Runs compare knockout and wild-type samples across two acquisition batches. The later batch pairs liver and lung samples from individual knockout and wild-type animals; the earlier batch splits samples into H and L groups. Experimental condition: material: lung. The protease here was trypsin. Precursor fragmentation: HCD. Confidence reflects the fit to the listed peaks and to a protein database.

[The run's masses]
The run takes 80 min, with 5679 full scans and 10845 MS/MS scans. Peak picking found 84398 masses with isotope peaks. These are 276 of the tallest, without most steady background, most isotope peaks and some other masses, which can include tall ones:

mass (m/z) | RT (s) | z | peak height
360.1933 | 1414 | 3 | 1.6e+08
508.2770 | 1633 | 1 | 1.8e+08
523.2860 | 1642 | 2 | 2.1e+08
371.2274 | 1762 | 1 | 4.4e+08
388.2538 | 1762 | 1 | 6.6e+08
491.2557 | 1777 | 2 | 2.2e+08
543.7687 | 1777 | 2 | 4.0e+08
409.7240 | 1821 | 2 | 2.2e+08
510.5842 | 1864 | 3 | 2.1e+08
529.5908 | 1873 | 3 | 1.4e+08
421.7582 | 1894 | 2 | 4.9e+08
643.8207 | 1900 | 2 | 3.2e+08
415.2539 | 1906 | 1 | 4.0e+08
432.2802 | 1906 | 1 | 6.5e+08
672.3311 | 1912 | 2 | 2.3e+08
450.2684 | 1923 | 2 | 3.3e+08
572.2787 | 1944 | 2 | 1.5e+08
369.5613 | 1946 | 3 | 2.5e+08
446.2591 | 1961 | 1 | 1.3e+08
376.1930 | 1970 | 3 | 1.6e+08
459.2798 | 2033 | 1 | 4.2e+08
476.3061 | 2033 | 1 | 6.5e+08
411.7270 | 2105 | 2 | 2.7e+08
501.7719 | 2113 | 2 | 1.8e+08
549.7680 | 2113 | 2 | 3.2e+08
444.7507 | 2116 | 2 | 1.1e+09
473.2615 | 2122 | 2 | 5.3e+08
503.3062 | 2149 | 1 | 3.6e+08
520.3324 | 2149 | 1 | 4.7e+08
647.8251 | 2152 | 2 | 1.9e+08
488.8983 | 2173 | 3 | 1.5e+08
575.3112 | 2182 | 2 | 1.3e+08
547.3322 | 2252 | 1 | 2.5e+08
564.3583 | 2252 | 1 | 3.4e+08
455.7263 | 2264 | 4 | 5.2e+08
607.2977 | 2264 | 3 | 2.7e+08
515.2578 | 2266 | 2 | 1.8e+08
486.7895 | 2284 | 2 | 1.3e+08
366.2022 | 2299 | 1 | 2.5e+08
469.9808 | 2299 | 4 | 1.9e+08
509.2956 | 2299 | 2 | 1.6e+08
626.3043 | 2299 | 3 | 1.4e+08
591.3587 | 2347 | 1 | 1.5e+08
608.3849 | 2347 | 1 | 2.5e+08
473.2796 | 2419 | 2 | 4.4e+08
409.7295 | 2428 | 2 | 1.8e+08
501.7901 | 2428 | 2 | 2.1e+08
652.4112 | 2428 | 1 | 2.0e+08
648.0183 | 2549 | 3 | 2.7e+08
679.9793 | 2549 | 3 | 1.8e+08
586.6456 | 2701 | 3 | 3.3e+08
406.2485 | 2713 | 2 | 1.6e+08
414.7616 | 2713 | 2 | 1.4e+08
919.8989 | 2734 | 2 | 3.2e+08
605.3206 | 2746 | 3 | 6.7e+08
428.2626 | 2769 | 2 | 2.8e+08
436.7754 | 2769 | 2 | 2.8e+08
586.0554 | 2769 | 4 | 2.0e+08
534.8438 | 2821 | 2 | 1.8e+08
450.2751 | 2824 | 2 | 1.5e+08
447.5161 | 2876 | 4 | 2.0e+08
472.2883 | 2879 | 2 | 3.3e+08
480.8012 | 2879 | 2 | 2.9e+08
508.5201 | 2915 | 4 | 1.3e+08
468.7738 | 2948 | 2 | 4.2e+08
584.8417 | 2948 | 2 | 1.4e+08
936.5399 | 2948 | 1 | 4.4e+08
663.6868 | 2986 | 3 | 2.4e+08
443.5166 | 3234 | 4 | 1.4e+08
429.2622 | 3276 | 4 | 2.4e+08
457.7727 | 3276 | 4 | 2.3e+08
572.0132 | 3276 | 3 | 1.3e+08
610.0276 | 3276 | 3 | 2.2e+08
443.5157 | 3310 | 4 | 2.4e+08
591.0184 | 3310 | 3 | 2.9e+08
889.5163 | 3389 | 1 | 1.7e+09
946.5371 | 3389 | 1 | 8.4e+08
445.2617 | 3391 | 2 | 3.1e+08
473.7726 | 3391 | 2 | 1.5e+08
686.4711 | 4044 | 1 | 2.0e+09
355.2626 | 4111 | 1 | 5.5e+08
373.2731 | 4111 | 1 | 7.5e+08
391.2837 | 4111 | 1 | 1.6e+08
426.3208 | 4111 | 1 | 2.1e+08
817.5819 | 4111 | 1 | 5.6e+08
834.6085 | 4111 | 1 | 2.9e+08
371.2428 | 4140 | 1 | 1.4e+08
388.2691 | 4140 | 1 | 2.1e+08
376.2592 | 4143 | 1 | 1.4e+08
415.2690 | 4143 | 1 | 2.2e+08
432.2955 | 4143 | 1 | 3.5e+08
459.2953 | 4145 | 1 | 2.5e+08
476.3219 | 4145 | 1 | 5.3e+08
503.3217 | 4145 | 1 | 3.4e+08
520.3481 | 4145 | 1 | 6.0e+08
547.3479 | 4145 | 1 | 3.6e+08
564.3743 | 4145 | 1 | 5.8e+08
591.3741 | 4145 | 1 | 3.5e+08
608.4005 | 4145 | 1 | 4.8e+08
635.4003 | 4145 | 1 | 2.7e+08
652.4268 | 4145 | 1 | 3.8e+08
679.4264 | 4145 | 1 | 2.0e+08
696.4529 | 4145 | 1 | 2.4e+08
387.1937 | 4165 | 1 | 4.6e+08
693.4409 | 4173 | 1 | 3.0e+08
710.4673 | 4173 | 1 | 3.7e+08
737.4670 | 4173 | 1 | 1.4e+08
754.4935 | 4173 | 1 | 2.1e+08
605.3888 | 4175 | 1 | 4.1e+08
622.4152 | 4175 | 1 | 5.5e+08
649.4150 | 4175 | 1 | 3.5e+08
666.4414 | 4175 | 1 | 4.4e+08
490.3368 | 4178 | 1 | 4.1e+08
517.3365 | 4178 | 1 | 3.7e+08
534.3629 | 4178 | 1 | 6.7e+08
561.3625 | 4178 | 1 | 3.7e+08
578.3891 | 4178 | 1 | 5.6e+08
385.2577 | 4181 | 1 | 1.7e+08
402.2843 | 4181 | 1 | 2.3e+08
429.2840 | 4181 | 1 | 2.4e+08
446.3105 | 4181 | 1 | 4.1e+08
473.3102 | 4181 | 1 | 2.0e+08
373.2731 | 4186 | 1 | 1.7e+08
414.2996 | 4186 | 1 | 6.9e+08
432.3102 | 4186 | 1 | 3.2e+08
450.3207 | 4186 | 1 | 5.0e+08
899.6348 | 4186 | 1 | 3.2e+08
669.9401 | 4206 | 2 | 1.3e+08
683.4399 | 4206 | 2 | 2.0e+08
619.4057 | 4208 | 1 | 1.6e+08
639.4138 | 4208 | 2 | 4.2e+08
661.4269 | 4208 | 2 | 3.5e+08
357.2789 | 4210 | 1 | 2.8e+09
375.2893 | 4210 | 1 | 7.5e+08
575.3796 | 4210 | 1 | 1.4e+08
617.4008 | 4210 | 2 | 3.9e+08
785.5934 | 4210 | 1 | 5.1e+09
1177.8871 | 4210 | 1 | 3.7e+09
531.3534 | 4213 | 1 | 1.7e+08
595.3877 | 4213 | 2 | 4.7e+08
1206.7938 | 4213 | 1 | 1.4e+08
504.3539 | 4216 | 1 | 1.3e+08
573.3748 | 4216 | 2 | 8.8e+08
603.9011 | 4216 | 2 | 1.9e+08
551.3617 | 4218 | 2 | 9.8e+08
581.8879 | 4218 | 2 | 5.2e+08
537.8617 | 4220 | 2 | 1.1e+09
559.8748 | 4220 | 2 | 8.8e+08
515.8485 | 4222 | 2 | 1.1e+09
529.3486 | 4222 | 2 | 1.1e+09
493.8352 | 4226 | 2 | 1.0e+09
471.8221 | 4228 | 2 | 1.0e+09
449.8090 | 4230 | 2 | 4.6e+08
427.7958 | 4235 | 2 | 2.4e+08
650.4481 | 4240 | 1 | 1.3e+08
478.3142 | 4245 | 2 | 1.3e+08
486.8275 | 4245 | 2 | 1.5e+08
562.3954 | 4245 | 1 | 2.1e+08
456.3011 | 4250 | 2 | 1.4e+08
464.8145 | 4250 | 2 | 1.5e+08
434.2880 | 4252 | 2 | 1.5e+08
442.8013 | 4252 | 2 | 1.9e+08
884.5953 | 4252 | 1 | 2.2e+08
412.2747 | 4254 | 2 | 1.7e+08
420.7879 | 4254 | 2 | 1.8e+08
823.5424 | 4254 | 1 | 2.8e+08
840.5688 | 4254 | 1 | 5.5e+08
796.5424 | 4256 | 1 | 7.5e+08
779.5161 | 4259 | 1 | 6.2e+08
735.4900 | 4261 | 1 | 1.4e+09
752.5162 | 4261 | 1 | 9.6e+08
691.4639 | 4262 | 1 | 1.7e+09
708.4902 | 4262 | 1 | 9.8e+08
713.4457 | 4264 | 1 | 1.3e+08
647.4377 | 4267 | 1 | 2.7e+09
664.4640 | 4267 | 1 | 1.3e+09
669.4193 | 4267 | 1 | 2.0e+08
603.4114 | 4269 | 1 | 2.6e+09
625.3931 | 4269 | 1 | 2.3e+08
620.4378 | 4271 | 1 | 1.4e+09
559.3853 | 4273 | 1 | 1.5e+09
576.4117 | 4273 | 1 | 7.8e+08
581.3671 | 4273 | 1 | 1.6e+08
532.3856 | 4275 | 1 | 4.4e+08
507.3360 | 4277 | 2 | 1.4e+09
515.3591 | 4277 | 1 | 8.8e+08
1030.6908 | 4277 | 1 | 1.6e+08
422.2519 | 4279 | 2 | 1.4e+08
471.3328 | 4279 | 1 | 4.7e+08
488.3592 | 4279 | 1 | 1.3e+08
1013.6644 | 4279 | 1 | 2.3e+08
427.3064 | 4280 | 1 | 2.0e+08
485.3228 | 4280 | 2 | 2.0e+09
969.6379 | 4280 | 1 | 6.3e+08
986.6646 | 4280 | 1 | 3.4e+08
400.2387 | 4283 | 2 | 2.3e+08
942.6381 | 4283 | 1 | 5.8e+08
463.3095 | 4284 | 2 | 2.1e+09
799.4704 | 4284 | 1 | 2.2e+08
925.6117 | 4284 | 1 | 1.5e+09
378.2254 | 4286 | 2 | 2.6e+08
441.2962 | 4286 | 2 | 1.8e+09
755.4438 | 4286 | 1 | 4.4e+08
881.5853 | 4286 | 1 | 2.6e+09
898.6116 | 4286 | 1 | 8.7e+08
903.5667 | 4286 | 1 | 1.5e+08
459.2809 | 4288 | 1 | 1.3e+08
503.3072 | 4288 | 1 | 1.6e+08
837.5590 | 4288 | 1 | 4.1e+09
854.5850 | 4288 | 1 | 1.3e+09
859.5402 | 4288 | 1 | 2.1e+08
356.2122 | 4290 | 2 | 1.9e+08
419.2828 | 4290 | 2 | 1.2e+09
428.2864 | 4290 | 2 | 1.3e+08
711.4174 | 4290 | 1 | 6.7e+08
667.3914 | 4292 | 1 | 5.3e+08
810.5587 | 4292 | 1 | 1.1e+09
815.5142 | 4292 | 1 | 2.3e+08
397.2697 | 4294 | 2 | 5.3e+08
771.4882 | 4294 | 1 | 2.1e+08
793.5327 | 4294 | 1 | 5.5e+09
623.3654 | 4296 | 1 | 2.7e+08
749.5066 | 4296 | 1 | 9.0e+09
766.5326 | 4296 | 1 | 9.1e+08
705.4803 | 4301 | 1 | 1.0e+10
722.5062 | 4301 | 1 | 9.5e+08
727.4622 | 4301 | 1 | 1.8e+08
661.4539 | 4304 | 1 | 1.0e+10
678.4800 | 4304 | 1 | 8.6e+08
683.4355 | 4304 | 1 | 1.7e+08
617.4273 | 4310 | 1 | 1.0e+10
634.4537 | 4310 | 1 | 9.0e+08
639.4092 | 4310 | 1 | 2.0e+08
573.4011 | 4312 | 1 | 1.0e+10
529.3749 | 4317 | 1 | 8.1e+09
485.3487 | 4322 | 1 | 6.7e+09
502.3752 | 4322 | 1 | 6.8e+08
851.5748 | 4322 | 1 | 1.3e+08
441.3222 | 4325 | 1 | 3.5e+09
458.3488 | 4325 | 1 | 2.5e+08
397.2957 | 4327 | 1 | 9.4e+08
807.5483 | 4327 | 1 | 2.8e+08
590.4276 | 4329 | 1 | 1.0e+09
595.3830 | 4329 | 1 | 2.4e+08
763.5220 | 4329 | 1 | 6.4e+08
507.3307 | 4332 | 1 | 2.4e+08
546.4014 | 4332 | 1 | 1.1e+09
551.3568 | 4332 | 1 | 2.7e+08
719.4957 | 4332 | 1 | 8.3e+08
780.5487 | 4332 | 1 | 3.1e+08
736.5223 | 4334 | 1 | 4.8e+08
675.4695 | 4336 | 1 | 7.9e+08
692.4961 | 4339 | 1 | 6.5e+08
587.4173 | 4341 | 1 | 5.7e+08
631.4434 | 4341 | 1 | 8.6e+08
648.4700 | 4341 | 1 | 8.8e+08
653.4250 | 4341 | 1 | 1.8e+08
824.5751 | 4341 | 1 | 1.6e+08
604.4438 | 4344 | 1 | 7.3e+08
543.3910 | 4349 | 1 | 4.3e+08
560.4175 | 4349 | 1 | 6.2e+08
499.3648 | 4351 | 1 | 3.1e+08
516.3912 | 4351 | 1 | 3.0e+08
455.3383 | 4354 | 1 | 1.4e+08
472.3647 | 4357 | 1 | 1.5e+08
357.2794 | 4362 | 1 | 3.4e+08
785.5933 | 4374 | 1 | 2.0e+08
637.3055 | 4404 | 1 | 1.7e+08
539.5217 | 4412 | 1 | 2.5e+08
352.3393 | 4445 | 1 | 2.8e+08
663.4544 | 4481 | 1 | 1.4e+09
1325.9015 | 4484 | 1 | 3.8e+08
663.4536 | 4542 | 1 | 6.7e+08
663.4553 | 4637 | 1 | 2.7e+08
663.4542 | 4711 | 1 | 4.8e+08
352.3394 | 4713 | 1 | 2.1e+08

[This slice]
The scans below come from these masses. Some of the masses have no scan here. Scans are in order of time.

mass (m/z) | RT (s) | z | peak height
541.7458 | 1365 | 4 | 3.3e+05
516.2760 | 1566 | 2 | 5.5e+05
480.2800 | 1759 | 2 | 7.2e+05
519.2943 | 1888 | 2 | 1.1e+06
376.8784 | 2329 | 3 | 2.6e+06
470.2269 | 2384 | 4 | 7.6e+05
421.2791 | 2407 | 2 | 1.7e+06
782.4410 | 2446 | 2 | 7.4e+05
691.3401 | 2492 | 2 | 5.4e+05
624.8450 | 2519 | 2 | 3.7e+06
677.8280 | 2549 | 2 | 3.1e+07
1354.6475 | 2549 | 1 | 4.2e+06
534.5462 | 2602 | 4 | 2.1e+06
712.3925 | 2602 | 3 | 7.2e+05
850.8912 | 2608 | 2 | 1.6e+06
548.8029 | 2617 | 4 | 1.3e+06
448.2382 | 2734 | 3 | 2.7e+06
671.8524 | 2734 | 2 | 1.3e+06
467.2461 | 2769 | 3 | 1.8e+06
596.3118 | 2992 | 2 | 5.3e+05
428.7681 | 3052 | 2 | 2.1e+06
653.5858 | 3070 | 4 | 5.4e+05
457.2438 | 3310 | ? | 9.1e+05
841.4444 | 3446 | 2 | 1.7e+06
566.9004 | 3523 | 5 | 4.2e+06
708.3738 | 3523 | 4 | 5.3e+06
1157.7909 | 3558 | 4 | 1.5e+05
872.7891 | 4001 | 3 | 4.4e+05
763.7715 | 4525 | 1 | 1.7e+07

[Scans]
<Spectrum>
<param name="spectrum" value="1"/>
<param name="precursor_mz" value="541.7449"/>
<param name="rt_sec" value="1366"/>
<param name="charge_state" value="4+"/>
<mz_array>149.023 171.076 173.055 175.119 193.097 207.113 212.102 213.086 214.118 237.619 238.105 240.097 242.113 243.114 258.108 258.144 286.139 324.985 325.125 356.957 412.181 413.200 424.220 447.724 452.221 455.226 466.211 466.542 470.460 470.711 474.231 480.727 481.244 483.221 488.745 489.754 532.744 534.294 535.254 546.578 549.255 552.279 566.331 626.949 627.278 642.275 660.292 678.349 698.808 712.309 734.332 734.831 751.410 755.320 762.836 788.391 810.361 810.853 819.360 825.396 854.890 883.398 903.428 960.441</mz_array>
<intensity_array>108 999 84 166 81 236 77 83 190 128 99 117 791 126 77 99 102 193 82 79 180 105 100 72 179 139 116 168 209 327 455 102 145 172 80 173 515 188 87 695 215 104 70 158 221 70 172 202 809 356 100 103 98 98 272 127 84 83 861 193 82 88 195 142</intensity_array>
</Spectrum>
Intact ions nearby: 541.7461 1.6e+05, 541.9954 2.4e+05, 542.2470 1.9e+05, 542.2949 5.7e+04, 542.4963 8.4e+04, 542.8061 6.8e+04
What each peak is: {"175.119": "y(1)", "474.231": "y(4)", "237.619": "y(4)²⁺", "660.292": "y(6)", "788.391": "y(7)", "903.428": "y(8)", "452.221": "y(8)²⁺", "960.441": "y(9)", "480.727": "y(9)²⁺", "549.255": "y(10)²⁺", "642.275": "y(12)²⁺", "698.808": "y(13)²⁺", "466.211": "y(13)³⁺", "734.332": "y(14)²⁺", "762.836": "y(15)²⁺", "819.360": "y(16)²⁺", "546.578": "y(16)³⁺", "854.890": "y(17)²⁺", "883.398": "y(18)²⁺", "626.949": "y(19)³⁺", "470.460": "y(19)⁴⁺", "173.055": "b(2)", "286.139": "b(3)", "810.361": "y(16)-H2O²⁺", "810.853": "y(16)-NH3²⁺", "258.144": "a(3)", "171.076": "internal P[+15.9949]G", "242.113": "internal P[+15.9949]GA", "412.181": "internal P[+15.9949]GAP[+15.9949]G", "483.221": "internal P[+15.9949]GAP[+15.9949]GA", "466.542": "y(13)³⁺+i", "470.711": "y(19)⁴⁺+i", "627.278": "y(19)³⁺+i", "734.831": "y(14)²⁺+i"}
Top candidate: DGLP[+15.9949]GAP[+15.9949]GAP[+15.9949]GEHGDKGEP[+15.9949]GER (fair)

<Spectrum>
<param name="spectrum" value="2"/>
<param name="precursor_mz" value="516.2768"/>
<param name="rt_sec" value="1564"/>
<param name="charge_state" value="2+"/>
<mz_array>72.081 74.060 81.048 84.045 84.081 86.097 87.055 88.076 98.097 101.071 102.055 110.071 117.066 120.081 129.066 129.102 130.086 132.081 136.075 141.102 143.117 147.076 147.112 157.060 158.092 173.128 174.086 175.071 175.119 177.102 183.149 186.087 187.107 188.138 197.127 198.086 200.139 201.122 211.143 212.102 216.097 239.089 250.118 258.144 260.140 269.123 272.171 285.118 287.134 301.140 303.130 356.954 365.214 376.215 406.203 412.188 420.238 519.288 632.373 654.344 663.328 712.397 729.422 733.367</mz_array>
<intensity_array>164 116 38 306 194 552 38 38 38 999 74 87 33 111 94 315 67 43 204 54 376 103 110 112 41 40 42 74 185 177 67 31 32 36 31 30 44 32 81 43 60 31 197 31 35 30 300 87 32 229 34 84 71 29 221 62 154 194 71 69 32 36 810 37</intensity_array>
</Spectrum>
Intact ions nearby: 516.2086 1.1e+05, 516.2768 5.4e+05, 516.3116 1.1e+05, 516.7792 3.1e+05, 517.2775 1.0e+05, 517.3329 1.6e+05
What each peak is: {"175.119": "y(1)", "406.203": "y(4)", "519.288": "y(5)", "632.373": "y(6)", "729.422": "y(7)", "365.214": "y(7)²⁺", "175.071": "b(2)", "303.130": "b(3)", "158.092": "y(1)-NH3", "712.397": "y(7)-NH3", "420.238": "y(8)-H2O²⁺", "157.060": "b(2)-H2O", "285.118": "b(3)-H2O", "147.076": "a(2)", "258.144": "internal LGS", "84.045": "Imm-Q-NH3", "86.097": "Imm-L/I", "101.071": "Imm-Q"}
Top candidate: SSQPLLGSSR (firm)

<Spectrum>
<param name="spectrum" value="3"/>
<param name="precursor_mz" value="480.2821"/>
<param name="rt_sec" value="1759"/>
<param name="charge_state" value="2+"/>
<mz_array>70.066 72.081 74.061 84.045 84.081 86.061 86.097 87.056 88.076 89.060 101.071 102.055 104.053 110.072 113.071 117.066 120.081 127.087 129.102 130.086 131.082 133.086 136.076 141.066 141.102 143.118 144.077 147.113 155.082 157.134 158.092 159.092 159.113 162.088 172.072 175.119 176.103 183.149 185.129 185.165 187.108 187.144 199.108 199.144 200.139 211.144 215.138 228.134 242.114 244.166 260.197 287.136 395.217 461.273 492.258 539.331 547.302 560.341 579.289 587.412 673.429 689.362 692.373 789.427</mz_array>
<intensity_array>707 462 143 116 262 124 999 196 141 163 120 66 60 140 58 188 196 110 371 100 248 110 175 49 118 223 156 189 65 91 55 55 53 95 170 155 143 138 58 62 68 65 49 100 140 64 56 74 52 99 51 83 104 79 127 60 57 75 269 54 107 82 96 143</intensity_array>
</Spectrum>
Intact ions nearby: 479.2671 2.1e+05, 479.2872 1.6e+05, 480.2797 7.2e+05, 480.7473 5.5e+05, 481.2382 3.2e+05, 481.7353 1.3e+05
What each peak is: {"147.113": "y(1)", "260.197": "y(2)", "461.273": "y(4)", "560.341": "y(5)", "673.429": "y(6)", "287.136": "b(2)", "129.102": "y(1)-H2O", "130.086": "y(1)-NH3", "131.082": "a(1)", "72.081": "Imm-V", "74.061": "Imm-T", "84.045": "Imm-Q-NH3", "84.081": "Imm-K-NH3", "86.097": "Imm-L/I", "87.056": "Imm-N", "101.071": "Imm-Q"}
Top candidate: [+57.0215]-TQLVSNLK (fair)

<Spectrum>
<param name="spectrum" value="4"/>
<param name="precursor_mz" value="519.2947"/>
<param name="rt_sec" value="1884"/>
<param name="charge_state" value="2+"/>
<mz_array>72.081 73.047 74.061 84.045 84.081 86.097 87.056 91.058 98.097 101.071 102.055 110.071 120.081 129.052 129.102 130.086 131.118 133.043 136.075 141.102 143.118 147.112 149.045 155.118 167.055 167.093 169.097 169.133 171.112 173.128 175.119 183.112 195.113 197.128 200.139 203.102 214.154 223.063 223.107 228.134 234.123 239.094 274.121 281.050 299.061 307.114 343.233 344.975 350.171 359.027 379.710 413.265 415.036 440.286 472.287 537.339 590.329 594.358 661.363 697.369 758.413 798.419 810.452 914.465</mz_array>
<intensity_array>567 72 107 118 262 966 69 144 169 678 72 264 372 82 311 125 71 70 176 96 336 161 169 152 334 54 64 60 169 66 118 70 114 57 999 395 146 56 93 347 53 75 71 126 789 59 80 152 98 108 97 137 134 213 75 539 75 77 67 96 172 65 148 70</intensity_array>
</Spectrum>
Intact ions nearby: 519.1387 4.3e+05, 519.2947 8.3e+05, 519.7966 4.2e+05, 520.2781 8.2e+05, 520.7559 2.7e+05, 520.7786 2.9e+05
What each peak is: {"147.112": "y(1)", "343.233": "y(3)", "440.286": "y(4)", "537.339": "y(5)", "697.369": "y(6)", "810.452": "y(7)", "228.134": "b(2)", "129.102": "y(1)-H2O", "130.086": "y(1)-NH3", "101.071": "a(1)", "200.139": "a(2)", "72.081": "Imm-V", "84.081": "Imm-K-NH3", "86.097": "Imm-L/I", "133.043": "Imm-C(cam)"}
Top candidate: [+57.0215]-AVLC[+57.0215]PPPVK (fair)

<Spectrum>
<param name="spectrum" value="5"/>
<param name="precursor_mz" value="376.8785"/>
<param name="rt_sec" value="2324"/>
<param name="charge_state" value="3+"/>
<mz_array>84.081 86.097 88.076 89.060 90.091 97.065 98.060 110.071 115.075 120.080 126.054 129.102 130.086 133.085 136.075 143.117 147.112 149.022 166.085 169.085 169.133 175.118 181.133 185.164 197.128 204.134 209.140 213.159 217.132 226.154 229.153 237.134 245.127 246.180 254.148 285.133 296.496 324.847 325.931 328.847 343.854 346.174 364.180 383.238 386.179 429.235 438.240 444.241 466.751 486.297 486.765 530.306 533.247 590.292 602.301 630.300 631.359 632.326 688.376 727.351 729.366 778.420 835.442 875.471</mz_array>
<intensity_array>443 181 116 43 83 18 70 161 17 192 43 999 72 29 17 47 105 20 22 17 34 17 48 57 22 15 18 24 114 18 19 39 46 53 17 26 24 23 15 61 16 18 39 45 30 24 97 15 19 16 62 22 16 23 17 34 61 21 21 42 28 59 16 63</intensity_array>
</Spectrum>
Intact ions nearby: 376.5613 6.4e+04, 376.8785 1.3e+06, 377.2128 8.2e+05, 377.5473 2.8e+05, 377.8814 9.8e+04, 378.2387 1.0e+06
What each peak is: none made
Top candidate: unknown

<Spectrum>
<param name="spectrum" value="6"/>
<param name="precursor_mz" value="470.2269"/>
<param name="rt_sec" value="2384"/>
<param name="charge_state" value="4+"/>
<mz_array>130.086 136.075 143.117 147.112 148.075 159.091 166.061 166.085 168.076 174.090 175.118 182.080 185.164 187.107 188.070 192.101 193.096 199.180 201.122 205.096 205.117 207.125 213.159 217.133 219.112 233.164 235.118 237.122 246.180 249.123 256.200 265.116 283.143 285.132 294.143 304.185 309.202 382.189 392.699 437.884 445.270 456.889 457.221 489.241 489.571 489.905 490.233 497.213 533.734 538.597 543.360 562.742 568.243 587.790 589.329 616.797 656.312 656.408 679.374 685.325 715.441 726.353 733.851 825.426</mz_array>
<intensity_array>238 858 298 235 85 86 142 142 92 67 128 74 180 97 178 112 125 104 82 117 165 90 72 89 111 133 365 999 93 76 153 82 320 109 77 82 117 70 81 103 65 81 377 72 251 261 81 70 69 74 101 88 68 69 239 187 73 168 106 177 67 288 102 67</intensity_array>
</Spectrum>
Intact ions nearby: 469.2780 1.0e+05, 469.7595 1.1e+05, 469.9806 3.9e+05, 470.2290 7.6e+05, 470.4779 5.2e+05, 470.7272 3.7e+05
What each peak is: none made
Top candidate: unidentified

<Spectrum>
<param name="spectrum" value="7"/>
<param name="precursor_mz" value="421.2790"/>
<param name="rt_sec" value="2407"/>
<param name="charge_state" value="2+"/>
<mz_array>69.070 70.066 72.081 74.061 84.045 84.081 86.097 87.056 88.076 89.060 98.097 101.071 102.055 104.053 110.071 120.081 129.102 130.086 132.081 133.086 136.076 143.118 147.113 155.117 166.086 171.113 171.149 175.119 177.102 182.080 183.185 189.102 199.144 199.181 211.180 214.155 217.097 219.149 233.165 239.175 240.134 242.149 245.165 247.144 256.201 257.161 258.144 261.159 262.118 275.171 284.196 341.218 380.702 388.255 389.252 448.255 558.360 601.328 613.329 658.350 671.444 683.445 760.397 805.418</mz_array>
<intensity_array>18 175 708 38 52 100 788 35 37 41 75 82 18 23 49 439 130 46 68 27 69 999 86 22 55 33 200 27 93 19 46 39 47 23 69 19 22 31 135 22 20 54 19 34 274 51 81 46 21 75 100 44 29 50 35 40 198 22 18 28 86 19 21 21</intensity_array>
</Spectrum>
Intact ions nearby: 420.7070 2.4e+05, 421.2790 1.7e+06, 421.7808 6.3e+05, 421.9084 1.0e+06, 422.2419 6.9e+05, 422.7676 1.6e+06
What each peak is: {"147.113": "y(1)", "275.171": "y(2)", "388.255": "y(3)", "558.360": "y(5)", "671.444": "y(6)", "171.113": "b(1)", "284.196": "b(2)", "341.218": "b(3)", "129.102": "y(1)-H2O", "130.086": "y(1)-NH3", "257.161": "y(2)-H2O", "258.144": "y(2)-NH3", "143.118": "a(1)", "256.201": "a(2)", "214.155": "internal LQ-CO", "242.149": "internal LQ", "84.045": "Imm-Q-NH3", "84.081": "Imm-K-NH3", "86.097": "Imm-L/I", "101.071": "Imm-Q"}
Top candidate: [+57.0215]-LLGLLQK (good)

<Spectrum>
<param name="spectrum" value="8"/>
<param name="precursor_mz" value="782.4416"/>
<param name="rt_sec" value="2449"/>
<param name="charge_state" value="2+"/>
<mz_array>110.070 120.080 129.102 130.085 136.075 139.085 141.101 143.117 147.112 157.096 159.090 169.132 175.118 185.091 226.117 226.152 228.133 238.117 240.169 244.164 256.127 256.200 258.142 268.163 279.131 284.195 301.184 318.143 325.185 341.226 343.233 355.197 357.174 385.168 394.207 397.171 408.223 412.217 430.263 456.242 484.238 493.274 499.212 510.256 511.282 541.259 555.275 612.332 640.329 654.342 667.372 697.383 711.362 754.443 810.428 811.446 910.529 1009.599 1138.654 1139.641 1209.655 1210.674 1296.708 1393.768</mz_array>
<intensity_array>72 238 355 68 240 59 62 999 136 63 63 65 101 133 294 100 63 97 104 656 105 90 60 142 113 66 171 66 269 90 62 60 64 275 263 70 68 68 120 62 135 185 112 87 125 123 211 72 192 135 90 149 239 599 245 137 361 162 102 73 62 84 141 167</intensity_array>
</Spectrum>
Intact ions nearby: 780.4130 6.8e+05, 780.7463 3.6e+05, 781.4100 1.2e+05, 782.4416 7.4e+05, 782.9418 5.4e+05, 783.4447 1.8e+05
What each peak is: {"147.112": "y(1)", "244.164": "y(2)", "343.233": "y(3)", "430.263": "y(4)", "754.443": "y(7)", "910.529": "y(9)", "1009.599": "y(10)", "1296.708": "y(13)", "1393.768": "y(14)", "697.383": "y(14)²⁺", "268.163": "b(2)", "355.197": "b(3)", "555.275": "b(5)", "654.342": "b(6)", "711.362": "b(7)", "810.428": "b(8)", "129.102": "y(1)-H2O", "130.085": "y(1)-NH3", "226.152": "y(2)-H2O", "408.223": "b(4)-H2O", "143.117": "a(1)", "240.169": "a(2)", "157.096": "internal VG", "185.091": "internal PS", "226.117": "internal PQ", "228.133": "internal QV", "238.117": "internal PSA-H2O", "256.127": "internal PSA", "325.185": "internal VPQ", "357.174": "internal AEVG", "385.168": "internal PSAE", "412.217": "internal PQVS", "484.238": "internal PSAEV", "511.282": "internal PQVSV", "541.259": "internal PSAEVG"}
Top candidate: [+57.0215]-LPSAEVGVPQVSVPK (good)

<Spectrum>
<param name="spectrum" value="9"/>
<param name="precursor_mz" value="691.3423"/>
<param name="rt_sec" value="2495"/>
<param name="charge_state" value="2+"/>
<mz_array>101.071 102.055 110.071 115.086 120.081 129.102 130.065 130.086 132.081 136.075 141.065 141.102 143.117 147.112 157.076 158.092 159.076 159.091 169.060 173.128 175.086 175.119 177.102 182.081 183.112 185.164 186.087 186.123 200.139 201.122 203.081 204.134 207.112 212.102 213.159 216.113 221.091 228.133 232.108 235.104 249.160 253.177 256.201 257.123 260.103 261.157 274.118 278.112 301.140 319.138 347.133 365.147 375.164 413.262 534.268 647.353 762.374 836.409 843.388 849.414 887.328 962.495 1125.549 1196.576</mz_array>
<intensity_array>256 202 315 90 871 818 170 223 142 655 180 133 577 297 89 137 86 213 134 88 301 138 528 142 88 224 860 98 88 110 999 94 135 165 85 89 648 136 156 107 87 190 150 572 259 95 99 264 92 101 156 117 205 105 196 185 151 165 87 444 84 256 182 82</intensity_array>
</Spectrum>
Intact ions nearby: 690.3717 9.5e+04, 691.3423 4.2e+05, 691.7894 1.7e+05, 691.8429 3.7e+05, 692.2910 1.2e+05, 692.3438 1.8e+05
What each peak is: {"147.112": "y(1)", "534.268": "y(5)", "647.353": "y(6)", "762.374": "y(7)", "849.414": "y(8)", "962.495": "y(9)", "1125.549": "y(10)", "186.087": "b(2)", "257.123": "b(3)", "129.102": "y(1)-H2O", "130.086": "y(1)-NH3", "169.060": "b(2)-NH3", "158.092": "a(2)", "228.133": "internal LGG", "136.075": "Imm-Y"}
Top candidate: ANAYLSDLGGC[+57.0215]IK (firm)

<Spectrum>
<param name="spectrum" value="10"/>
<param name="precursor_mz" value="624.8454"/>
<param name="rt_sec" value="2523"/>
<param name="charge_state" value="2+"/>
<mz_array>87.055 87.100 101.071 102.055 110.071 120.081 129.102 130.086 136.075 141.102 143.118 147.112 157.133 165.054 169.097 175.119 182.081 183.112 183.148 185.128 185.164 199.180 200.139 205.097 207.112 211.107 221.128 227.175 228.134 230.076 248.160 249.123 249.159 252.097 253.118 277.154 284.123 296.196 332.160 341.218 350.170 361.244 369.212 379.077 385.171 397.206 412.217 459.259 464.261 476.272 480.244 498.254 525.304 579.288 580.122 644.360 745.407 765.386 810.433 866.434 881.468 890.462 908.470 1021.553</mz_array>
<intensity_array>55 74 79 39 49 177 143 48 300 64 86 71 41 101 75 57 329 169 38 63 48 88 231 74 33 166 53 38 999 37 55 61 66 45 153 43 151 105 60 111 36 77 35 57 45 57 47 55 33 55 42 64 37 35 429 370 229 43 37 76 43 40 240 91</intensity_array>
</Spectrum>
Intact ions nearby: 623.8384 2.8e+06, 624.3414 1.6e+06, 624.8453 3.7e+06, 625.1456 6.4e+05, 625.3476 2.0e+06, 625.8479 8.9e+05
What each peak is: {"147.112": "y(1)", "248.160": "y(2)", "361.244": "y(3)", "476.272": "y(4)", "644.360": "y(6)", "745.407": "y(7)", "908.470": "y(8)", "1021.553": "y(9)", "228.134": "b(2)", "341.218": "b(3)", "129.102": "y(1)-H2O", "130.086": "y(1)-NH3", "890.462": "y(8)-H2O", "211.107": "b(2)-NH3", "200.139": "a(2)", "141.102": "internal PA-CO", "169.097": "internal PA", "249.159": "internal IY-CO", "277.154": "internal IY", "284.123": "internal PAD", "385.171": "internal TPAD", "397.206": "internal PADL", "498.254": "internal PADLT", "87.055": "Imm-N", "136.075": "Imm-Y"}
Top candidate: LNIYTPADLTK (firm)

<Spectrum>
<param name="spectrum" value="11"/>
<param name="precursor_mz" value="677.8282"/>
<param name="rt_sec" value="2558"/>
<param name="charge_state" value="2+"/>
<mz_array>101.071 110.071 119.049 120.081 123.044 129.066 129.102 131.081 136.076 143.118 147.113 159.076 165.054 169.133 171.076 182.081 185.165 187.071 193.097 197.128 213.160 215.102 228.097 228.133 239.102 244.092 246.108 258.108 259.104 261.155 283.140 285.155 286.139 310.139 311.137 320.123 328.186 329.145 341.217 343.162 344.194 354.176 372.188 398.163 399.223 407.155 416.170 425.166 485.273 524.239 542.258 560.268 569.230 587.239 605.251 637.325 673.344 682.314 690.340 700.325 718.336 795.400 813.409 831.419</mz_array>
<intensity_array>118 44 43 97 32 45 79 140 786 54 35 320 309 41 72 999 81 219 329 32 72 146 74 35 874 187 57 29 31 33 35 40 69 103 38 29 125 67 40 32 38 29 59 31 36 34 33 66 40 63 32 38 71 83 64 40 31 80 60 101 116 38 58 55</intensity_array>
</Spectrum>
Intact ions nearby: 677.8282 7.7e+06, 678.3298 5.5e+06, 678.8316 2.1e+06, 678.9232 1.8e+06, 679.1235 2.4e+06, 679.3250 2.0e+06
What each peak is: {"182.081": "y(1)", "239.102": "y(2)", "310.139": "y(3)", "425.166": "y(4)", "524.239": "y(5)", "637.325": "y(6)", "159.076": "b(2)", "246.108": "b(3)", "605.251": "b(8)", "718.336": "b(9)", "831.419": "b(10)", "407.155": "y(4)-H2O", "228.097": "b(3)-H2O", "329.145": "b(4)-H2O", "587.239": "b(8)-H2O", "700.325": "b(9)-H2O", "813.409": "b(10)-H2O", "131.081": "a(2)", "690.340": "a(9)", "101.071": "internal AG-CO", "129.066": "internal AG", "185.165": "internal LV-CO", "187.071": "internal DA", "213.160": "internal LV", "215.102": "internal VD", "228.133": "internal GGI", "244.092": "internal DAG", "259.104": "internal SGGG", "285.155": "internal GGGI", "286.139": "internal VDA", "328.186": "internal LVD", "341.217": "internal GGIL", "343.162": "internal VDAG", "399.223": "internal LVDA", "136.076": "Imm-Y"}
Top candidate: SASTSGGGILVDAGY (firm)

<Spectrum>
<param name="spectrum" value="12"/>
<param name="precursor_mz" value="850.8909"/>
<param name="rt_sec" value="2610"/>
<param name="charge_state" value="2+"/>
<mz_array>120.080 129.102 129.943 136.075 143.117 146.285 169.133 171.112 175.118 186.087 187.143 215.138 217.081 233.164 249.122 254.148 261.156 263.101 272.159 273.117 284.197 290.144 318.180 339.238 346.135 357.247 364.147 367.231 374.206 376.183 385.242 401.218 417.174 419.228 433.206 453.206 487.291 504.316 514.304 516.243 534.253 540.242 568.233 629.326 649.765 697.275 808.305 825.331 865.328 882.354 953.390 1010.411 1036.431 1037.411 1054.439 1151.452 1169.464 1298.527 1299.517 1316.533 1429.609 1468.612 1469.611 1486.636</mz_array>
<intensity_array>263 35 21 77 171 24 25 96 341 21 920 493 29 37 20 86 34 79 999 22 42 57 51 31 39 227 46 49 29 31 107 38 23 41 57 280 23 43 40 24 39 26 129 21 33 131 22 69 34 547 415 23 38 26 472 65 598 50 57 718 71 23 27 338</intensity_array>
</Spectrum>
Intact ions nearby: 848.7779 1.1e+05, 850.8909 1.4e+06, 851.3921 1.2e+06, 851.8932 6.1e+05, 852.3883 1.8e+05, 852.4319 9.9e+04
What each peak is: {"175.118": "y(1)", "290.144": "y(2)", "453.206": "y(3)", "568.233": "y(4)", "697.275": "y(5)", "825.331": "y(6)", "882.354": "y(7)", "953.390": "y(8)", "1054.439": "y(9)", "1169.464": "y(10)", "1316.533": "y(11)", "1429.609": "y(12)", "1486.636": "y(13)", "215.138": "b(2)", "272.159": "b(3)", "385.242": "b(4)", "273.117": "y(2)-NH3", "808.305": "y(6)-NH3", "865.328": "y(7)-NH3", "1036.431": "y(9)-H2O", "1037.411": "y(9)-NH3", "1151.452": "y(10)-H2O", "1298.527": "y(11)-H2O", "649.765": "y(11)-H2O²⁺", "1469.611": "y(13)-NH3", "254.148": "b(3)-H2O", "367.231": "b(4)-H2O", "514.304": "b(5)-H2O", "629.326": "b(6)-H2O", "187.143": "a(2)", "357.247": "a(4)", "143.117": "internal LG-CO", "171.112": "internal LG", "186.087": "internal GQ", "217.081": "internal DT", "233.164": "internal LF-CO", "261.156": "internal LF", "263.101": "internal FD", "284.197": "internal LGL", "318.180": "internal GLF", "346.135": "internal FDT-H2O", "364.147": "internal FDT", "376.183": "internal LFD", "433.206": "internal GLFD", "120.080": "Imm-F", "136.075": "Imm-Y"}
Top candidate: TLGLFDTAGQEDYDR (firm)

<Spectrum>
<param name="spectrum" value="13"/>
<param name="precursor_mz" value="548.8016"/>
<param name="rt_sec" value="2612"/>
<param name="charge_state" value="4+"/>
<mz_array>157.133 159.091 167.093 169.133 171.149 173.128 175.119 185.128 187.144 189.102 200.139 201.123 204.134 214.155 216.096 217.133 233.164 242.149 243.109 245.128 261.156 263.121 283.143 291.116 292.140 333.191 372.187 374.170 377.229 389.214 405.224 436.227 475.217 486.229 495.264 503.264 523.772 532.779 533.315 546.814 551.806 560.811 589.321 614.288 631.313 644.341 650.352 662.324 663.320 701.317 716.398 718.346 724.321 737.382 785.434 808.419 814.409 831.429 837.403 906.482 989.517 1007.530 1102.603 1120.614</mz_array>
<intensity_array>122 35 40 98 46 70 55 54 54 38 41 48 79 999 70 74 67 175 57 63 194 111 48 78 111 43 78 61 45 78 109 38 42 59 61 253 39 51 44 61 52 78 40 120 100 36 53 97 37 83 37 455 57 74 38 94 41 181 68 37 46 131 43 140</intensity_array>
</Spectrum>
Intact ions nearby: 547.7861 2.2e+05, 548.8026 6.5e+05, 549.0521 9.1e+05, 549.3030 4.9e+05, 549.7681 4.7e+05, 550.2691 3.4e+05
What each peak is: none made
Top candidate: not identified

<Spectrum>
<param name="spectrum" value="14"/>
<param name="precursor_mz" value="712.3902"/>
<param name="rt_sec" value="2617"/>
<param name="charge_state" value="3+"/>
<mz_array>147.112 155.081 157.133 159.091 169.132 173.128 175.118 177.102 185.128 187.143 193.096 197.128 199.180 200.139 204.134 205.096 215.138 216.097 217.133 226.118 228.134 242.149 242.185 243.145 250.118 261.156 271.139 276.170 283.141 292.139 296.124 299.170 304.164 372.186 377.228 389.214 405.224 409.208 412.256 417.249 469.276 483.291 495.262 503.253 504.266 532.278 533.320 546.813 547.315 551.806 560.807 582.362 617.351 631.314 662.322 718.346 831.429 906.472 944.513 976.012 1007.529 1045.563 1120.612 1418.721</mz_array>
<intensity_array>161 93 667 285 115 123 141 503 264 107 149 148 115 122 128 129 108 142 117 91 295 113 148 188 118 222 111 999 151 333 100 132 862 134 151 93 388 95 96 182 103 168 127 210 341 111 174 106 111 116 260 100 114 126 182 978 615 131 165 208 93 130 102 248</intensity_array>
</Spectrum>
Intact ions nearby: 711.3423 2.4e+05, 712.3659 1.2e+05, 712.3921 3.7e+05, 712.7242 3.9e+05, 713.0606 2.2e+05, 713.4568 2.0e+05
What each peak is: {"147.112": "y(1)", "204.134": "y(2)", "261.156": "y(3)", "389.214": "y(4)", "503.253": "y(5)", "631.314": "y(6)", "718.346": "y(7)", "831.429": "y(8)", "944.513": "y(9)", "1045.563": "y(10)", "1418.721": "y(13)", "976.012": "y(18)²⁺", "185.128": "b(2)", "243.145": "y(3)-H2O", "372.186": "y(4)-NH3", "157.133": "a(2)", "292.139": "internal PGH", "405.224": "internal LPGH", "533.320": "internal PGHLK"}
Top candidate: ALPGHLKPFETLLSQNQGGK (firm)

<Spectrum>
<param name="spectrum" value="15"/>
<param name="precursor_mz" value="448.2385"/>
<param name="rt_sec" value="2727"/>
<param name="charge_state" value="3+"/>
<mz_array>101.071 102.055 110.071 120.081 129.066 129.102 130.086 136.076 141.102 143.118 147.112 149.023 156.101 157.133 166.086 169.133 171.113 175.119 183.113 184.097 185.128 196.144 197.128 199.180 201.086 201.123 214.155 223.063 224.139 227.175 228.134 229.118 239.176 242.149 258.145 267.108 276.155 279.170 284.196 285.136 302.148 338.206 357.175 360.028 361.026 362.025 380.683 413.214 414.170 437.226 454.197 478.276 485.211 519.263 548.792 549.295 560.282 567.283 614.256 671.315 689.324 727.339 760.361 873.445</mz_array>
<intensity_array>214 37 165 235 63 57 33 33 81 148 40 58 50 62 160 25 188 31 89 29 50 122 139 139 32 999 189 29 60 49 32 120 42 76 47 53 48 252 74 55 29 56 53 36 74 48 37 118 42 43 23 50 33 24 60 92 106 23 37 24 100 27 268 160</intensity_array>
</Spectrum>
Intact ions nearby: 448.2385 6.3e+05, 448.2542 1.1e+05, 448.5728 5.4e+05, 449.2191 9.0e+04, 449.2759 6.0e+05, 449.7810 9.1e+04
What each peak is: {"147.112": "y(1)", "276.155": "y(2)", "413.214": "y(3)", "560.282": "y(4)", "689.324": "y(5)", "760.361": "y(6)", "380.683": "y(6)²⁺", "873.445": "y(7)", "437.226": "y(7)²⁺", "229.118": "b(2)", "357.175": "b(3)", "129.102": "y(1)-H2O", "130.086": "y(1)-NH3", "258.145": "y(2)-H2O", "671.315": "y(5)-H2O", "548.792": "y(9)-H2O²⁺", "201.123": "a(2)", "157.133": "internal LA-CO", "185.128": "internal LA", "199.180": "internal IL-CO", "201.086": "internal AE", "214.155": "internal LQ-CO", "227.175": "internal IL", "242.149": "internal LQ", "267.108": "internal HE", "285.136": "internal FH", "485.211": "internal AEFH", "101.071": "Imm-Q", "102.055": "Imm-E", "110.071": "Imm-H", "120.081": "Imm-F"}
Top candidate: DLQILAEFHEK (firm)

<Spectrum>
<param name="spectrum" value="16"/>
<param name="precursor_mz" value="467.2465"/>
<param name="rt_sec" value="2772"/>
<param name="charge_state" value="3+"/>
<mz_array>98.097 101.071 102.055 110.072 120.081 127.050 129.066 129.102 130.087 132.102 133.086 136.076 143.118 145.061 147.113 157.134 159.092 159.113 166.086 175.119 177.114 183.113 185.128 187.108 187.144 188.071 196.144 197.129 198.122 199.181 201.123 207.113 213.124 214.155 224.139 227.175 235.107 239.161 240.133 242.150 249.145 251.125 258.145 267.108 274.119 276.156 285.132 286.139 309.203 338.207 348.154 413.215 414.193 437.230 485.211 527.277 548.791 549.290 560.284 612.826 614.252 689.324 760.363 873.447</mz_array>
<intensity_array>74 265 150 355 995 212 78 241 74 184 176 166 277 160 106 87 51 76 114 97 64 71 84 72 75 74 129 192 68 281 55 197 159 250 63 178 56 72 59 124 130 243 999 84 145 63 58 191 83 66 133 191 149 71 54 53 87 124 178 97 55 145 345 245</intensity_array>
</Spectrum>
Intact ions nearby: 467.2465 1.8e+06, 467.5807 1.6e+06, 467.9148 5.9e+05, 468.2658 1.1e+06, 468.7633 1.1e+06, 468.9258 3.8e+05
Against scan 15, this peptide measures about 57.02 Da heavier. The peaks in common include that scan's y(1), y(2), y(3), y(4), y(5), y(6), y(7) and y(7)²⁺. Shifted by that mass: that scan's b(2) to 286.139, b(3) to 414.193.
What each peak is: {"147.113": "y(1)", "276.156": "y(2)", "413.215": "y(3)", "207.113": "y(3)²⁺", "560.284": "y(4)", "689.324": "y(5)", "760.363": "y(6)", "873.447": "y(7)", "437.230": "y(7)²⁺", "286.139": "b(2)", "414.193": "b(3)", "527.277": "b(4)", "129.102": "y(1)-H2O", "130.087": "y(1)-NH3", "548.791": "y(9)-H2O²⁺", "549.290": "y(9)-NH3²⁺", "145.061": "a(1)", "258.145": "a(2)", "157.134": "internal LA-CO", "185.128": "internal LA", "199.181": "internal IL-CO", "214.155": "internal LQ-CO", "227.175": "internal IL", "242.150": "internal LQ", "267.108": "internal HE", "285.132": "internal FH", "348.154": "internal AEF", "485.211": "internal AEFH", "101.071": "Imm-Q", "102.055": "Imm-E", "110.072": "Imm-H", "120.081": "Imm-F"}
Top candidate: [+57.0215]-DLQILAEFHEK (fair)

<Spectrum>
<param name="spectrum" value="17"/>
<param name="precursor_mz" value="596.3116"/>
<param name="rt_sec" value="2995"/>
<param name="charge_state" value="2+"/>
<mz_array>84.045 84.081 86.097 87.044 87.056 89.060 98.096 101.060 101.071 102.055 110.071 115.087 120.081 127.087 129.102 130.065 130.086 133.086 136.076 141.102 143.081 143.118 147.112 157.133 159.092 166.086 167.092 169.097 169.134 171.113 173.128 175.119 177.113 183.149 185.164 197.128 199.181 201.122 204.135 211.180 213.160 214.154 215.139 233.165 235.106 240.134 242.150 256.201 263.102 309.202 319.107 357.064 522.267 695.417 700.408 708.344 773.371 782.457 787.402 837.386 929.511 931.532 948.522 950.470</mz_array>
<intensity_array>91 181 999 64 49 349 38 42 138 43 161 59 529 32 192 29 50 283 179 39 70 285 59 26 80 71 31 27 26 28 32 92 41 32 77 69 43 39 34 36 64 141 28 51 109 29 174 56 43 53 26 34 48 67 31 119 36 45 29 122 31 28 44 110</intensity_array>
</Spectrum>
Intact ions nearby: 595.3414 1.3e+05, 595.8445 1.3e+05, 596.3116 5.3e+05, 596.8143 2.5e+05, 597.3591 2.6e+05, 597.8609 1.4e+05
What each peak is: {"175.119": "y(1)", "522.267": "y(4)", "708.344": "y(5)", "837.386": "y(6)", "950.470": "y(7)", "143.081": "b(2)", "242.150": "b(3)", "115.087": "a(2)", "214.154": "a(3)", "143.118": "internal AV-CO", "171.113": "internal AV", "185.164": "internal VL-CO", "213.160": "internal VL", "84.045": "Imm-E-H2O", "86.097": "Imm-L/I", "102.055": "Imm-E", "120.081": "Imm-F", "159.092": "Imm-W"}
Top candidate: AAVLEWFAER (good)

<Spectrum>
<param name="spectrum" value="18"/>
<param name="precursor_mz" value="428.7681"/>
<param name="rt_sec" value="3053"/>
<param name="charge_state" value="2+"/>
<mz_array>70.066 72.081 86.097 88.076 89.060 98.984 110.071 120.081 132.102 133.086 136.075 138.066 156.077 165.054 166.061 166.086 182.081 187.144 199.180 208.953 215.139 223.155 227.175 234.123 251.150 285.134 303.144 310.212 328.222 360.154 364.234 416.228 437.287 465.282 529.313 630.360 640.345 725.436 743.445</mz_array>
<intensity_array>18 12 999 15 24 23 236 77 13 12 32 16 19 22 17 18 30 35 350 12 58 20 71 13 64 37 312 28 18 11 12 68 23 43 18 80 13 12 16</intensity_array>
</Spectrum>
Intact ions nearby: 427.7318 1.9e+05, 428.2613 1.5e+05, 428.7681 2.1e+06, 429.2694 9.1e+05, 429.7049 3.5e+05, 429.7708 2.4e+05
What each peak is: {"166.086": "y(1)", "303.144": "y(2)", "416.228": "y(3)", "529.313": "y(4)", "630.360": "y(5)", "743.445": "y(6)", "227.175": "b(2)", "328.222": "b(3)", "285.134": "y(2)-H2O", "725.436": "y(6)-H2O", "310.212": "b(3)-H2O", "199.180": "a(2)", "187.144": "internal LT-CO", "215.139": "internal LT", "223.155": "internal IH-CO", "251.150": "internal IH", "364.234": "internal IIH", "465.282": "internal TIIH", "86.097": "Imm-L/I", "110.071": "Imm-H", "120.081": "Imm-F"}
Top candidate: LLTIIHF (firm)

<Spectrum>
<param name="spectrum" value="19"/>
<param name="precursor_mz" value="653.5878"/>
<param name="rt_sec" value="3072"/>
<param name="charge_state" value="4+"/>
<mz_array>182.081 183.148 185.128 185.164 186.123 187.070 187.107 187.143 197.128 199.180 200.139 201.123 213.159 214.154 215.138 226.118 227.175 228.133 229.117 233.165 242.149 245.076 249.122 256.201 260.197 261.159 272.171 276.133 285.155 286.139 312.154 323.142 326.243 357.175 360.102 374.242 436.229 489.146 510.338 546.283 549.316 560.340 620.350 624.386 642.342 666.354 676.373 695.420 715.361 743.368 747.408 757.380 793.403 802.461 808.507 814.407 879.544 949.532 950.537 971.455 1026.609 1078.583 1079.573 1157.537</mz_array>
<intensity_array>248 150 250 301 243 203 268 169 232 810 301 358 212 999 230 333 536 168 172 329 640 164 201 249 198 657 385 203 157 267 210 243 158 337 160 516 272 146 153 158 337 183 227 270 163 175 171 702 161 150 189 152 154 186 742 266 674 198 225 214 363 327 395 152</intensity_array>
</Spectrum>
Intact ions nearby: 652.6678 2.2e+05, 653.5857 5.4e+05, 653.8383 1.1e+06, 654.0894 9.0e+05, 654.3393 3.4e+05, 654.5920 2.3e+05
What each peak is: {"260.197": "y(2)", "187.143": "y(3)²⁺", "510.338": "y(4)", "624.386": "y(5)", "695.420": "y(6)", "808.507": "y(7)", "879.544": "y(8)", "1026.609": "y(9)", "242.149": "b(2)", "357.175": "b(3)", "814.407": "b(7)", "1079.573": "b(10)-H2O", "214.154": "a(2)", "286.139": "internal ADV", "360.102": "internal DDE", "436.229": "internal LANH", "489.146": "internal DDEE"}
Top candidate: [+57.0215]-LADVDKDGLLDDEEFALANHLIK (tentative)

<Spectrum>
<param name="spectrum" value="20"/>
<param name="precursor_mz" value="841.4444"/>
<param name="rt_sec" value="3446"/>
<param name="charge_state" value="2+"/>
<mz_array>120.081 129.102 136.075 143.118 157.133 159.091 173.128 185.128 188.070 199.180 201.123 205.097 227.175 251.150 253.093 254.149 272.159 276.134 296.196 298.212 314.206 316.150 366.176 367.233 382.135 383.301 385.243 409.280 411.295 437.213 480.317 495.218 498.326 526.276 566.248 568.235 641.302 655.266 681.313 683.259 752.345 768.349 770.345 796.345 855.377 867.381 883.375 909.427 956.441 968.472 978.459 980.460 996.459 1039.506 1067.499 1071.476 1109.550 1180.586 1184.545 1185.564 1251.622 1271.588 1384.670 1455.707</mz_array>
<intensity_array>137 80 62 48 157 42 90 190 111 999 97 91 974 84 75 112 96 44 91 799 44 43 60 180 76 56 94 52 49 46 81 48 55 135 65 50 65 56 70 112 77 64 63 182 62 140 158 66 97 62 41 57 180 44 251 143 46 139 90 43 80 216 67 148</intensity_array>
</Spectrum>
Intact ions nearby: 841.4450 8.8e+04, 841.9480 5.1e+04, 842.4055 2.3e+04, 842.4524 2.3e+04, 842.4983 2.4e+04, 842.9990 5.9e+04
What each peak is: {"205.097": "y(1)", "276.134": "y(2)", "526.276": "y(4)", "641.302": "y(5)", "770.345": "y(6)", "956.441": "y(8)", "1071.476": "y(9)", "1184.545": "y(10)", "1271.588": "y(11)", "1384.670": "y(12)", "1455.707": "y(13)", "227.175": "b(2)", "298.212": "b(3)", "411.295": "b(4)", "498.326": "b(5)", "480.317": "b(5)-H2O", "199.180": "a(2)", "383.301": "a(4)", "157.133": "internal IA-CO", "173.128": "internal LS-CO", "185.128": "internal IA", "201.123": "internal LS", "251.150": "internal HL", "253.093": "internal DH", "254.149": "internal ALS-H2O", "272.159": "internal ALS", "296.196": "internal LSI-H2O", "314.206": "internal LSI", "316.150": "internal SID", "366.176": "internal DHL", "382.135": "internal EDH", "385.243": "internal IALS", "437.213": "internal DHLA", "495.218": "internal EDHL", "159.091": "Imm-W"}
Top candidate: LIALSIDSVEDHLAW (firm)

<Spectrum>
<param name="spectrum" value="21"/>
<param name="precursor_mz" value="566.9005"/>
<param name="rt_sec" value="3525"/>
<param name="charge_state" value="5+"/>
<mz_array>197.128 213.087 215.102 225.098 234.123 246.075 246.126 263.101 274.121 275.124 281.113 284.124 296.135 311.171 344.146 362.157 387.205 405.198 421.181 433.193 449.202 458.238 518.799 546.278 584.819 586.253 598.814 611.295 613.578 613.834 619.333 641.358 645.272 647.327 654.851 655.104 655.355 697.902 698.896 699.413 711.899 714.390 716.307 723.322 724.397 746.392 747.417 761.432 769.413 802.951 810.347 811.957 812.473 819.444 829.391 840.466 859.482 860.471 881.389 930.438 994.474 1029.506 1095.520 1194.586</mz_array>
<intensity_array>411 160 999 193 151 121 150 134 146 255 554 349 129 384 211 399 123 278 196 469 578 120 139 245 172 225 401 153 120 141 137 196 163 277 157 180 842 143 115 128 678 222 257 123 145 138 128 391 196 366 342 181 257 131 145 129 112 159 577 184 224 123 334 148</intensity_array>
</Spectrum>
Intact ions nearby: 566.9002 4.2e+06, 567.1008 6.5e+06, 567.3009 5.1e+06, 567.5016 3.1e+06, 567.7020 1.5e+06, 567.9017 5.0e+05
What each peak is: {"281.113": "y(2)", "449.202": "y(4)", "586.253": "y(5)", "723.322": "y(6)", "810.347": "y(7)", "881.389": "y(8)", "994.474": "y(9)", "1095.520": "y(10)", "1194.586": "y(11)", "769.413": "y(20)³⁺", "215.102": "b(2)", "263.101": "y(2)-H2O", "859.482": "b(15)-H2O²⁺", "284.124": "internal PAD", "296.135": "internal ASH", "311.171": "internal PVN", "344.146": "internal SHH-H2O", "362.157": "internal SHH", "387.205": "internal C[+57.0215]LL", "421.181": "internal HPAD", "433.193": "internal ASHH", "458.238": "internal PVNF", "699.413": "internal PVNFKL"}
Top candidate: VDPVNFKLLSHC[+57.0215]LLVTLASHHPADF (good)

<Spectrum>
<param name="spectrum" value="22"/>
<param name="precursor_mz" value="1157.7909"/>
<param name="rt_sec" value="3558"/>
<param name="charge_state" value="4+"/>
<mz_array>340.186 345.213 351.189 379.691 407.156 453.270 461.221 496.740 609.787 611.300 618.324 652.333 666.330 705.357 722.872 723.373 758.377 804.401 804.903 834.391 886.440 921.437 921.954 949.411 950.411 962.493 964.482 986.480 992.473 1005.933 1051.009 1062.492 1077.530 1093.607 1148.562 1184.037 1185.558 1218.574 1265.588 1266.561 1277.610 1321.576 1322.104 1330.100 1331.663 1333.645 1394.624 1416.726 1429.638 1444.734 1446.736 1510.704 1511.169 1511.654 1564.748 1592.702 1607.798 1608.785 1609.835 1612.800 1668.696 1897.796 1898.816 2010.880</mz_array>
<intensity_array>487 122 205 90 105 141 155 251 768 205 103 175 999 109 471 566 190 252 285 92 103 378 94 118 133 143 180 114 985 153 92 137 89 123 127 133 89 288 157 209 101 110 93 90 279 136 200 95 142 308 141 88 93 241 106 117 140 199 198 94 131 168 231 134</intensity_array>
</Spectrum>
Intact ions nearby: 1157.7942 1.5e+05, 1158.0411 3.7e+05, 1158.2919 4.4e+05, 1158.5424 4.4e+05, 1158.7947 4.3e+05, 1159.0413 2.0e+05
What each peak is: {"345.213": "y(3)", "618.324": "y(5)", "705.357": "y(6)", "834.391": "y(7)", "962.493": "y(8)", "1077.530": "y(9)", "1148.562": "y(10)", "1277.610": "y(11)", "1668.696": "y(14)", "1897.796": "y(16)", "949.411": "y(16)²⁺", "2010.880": "y(17)", "1005.933": "y(17)²⁺", "1062.492": "y(18)²⁺", "1184.037": "y(20)²⁺", "1429.638": "y(24)²⁺", "1511.169": "y(25)²⁺", "1592.702": "y(26)²⁺", "351.189": "b(2)", "611.300": "b(4)", "758.377": "b(5)", "379.691": "b(5)²⁺", "921.437": "b(6)", "461.221": "b(6)²⁺", "992.473": "b(7)", "496.740": "b(7)²⁺", "1218.574": "b(9)", "609.787": "b(9)²⁺", "1331.663": "b(10)", "666.330": "b(10)²⁺", "1444.734": "b(11)", "722.872": "b(11)²⁺", "1607.798": "b(12)", "804.401": "b(12)²⁺", "964.482": "a(7)", "340.186": "internal PEL", "407.156": "internal YNE", "453.270": "internal PELL", "723.373": "b(11)²⁺+i", "804.903": "b(12)²⁺+i"}
Top candidate: [+57.0215]-RHPYFYAPELLYYAEQYNEILTQC[+57.0215]C[+57.0215]AEADKESC[+57.0215]LTPK (fair); else RH[+57.0215]PYFYAPELLYYAEQYNEILTQC[+57.0215]C[+57.0215]AEADKESC[+57.0215]LTPK (speculative)
Too few site-determining ions to place the modification firmly.

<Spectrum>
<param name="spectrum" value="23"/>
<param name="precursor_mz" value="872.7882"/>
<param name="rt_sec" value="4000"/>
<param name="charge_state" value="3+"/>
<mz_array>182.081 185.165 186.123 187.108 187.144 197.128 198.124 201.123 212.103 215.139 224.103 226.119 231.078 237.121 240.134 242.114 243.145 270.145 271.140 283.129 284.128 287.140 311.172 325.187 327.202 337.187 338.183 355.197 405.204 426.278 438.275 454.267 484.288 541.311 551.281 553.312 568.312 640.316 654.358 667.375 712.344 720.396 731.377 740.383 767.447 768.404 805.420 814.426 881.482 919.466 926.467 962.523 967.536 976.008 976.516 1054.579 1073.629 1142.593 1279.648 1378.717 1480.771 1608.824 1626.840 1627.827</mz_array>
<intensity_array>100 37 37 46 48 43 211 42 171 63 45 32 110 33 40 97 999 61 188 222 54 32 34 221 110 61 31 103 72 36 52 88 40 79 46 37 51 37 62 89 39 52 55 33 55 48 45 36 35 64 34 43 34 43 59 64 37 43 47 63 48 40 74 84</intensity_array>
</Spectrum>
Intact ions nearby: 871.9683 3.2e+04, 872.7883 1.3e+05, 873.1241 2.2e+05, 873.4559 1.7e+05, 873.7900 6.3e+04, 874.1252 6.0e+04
What each peak is: {"919.466": "y(20)²⁺", "226.119": "b(4)²⁺", "1378.717": "b(14)", "740.383": "b(15)²⁺", "731.377": "b(15)-H2O²⁺", "215.139": "a(2)"}
Top candidate: LEHAAKQAAASATQTIAAAQ[+0.9840]HAASAPK with an M+1 precursor (speculative); else AGPRPQGATVSLSETVQKWREYR (speculative)

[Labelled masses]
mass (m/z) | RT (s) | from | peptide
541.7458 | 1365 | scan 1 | DGLP[+15.9949]GAP[+15.9949]GAP[+15.9949]GEHGDKGEP[+15.9949]GER (uncertain)
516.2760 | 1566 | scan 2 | SSQPLLGSSR
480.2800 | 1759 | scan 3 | [+57.0215]-TQLVSNLK (uncertain)
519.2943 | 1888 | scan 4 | [+57.0215]-AVLC[+57.0215]PPPVK (uncertain)
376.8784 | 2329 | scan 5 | unknown
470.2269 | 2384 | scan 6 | unknown
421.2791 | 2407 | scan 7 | [+57.0215]-LLGLLQK
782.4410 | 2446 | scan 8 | [+57.0215]-LPSAEVGVPQVSVPK
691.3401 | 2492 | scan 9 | ANAYLSDLGGC[+57.0215]IK
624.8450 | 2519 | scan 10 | LNIYTPADLTK
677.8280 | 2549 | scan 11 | SASTSGGGILVDAGY
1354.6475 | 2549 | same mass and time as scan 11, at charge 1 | SASTSGGGILVDAGY
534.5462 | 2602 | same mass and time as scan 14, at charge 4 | ALPGHLKPFETLLSQNQGGK
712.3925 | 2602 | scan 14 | ALPGHLKPFETLLSQNQGGK
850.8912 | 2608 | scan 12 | TLGLFDTAGQEDYDR
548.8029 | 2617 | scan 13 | unknown
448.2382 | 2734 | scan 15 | DLQILAEFHEK
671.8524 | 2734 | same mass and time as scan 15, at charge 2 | DLQILAEFHEK
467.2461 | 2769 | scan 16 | [+57.0215]-DLQILAEFHEK (uncertain)
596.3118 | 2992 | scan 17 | AAVLEWFAER
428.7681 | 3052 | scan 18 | LLTIIHF
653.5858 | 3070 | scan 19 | [+57.0215]-LADVDKDGLLDDEEFALANHLIK (uncertain)
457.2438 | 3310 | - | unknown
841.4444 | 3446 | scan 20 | LIALSIDSVEDHLAW
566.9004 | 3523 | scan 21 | VDPVNFKLLSHC[+57.0215]LLVTLASHHPADF
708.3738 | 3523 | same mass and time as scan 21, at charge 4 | VDPVNFKLLSHC[+57.0215]LLVTLASHHPADF
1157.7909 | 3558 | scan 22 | [+57.0215]-RHPYFYAPELLYYAEQYNEILTQC[+57.0215]C[+57.0215]AEADKESC[+57.0215]LTPK (uncertain)
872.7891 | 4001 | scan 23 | LEHAAKQAAASATQTIAAAQ[+0.9840]HAASAPK with an M+1 precursor (only a guess)
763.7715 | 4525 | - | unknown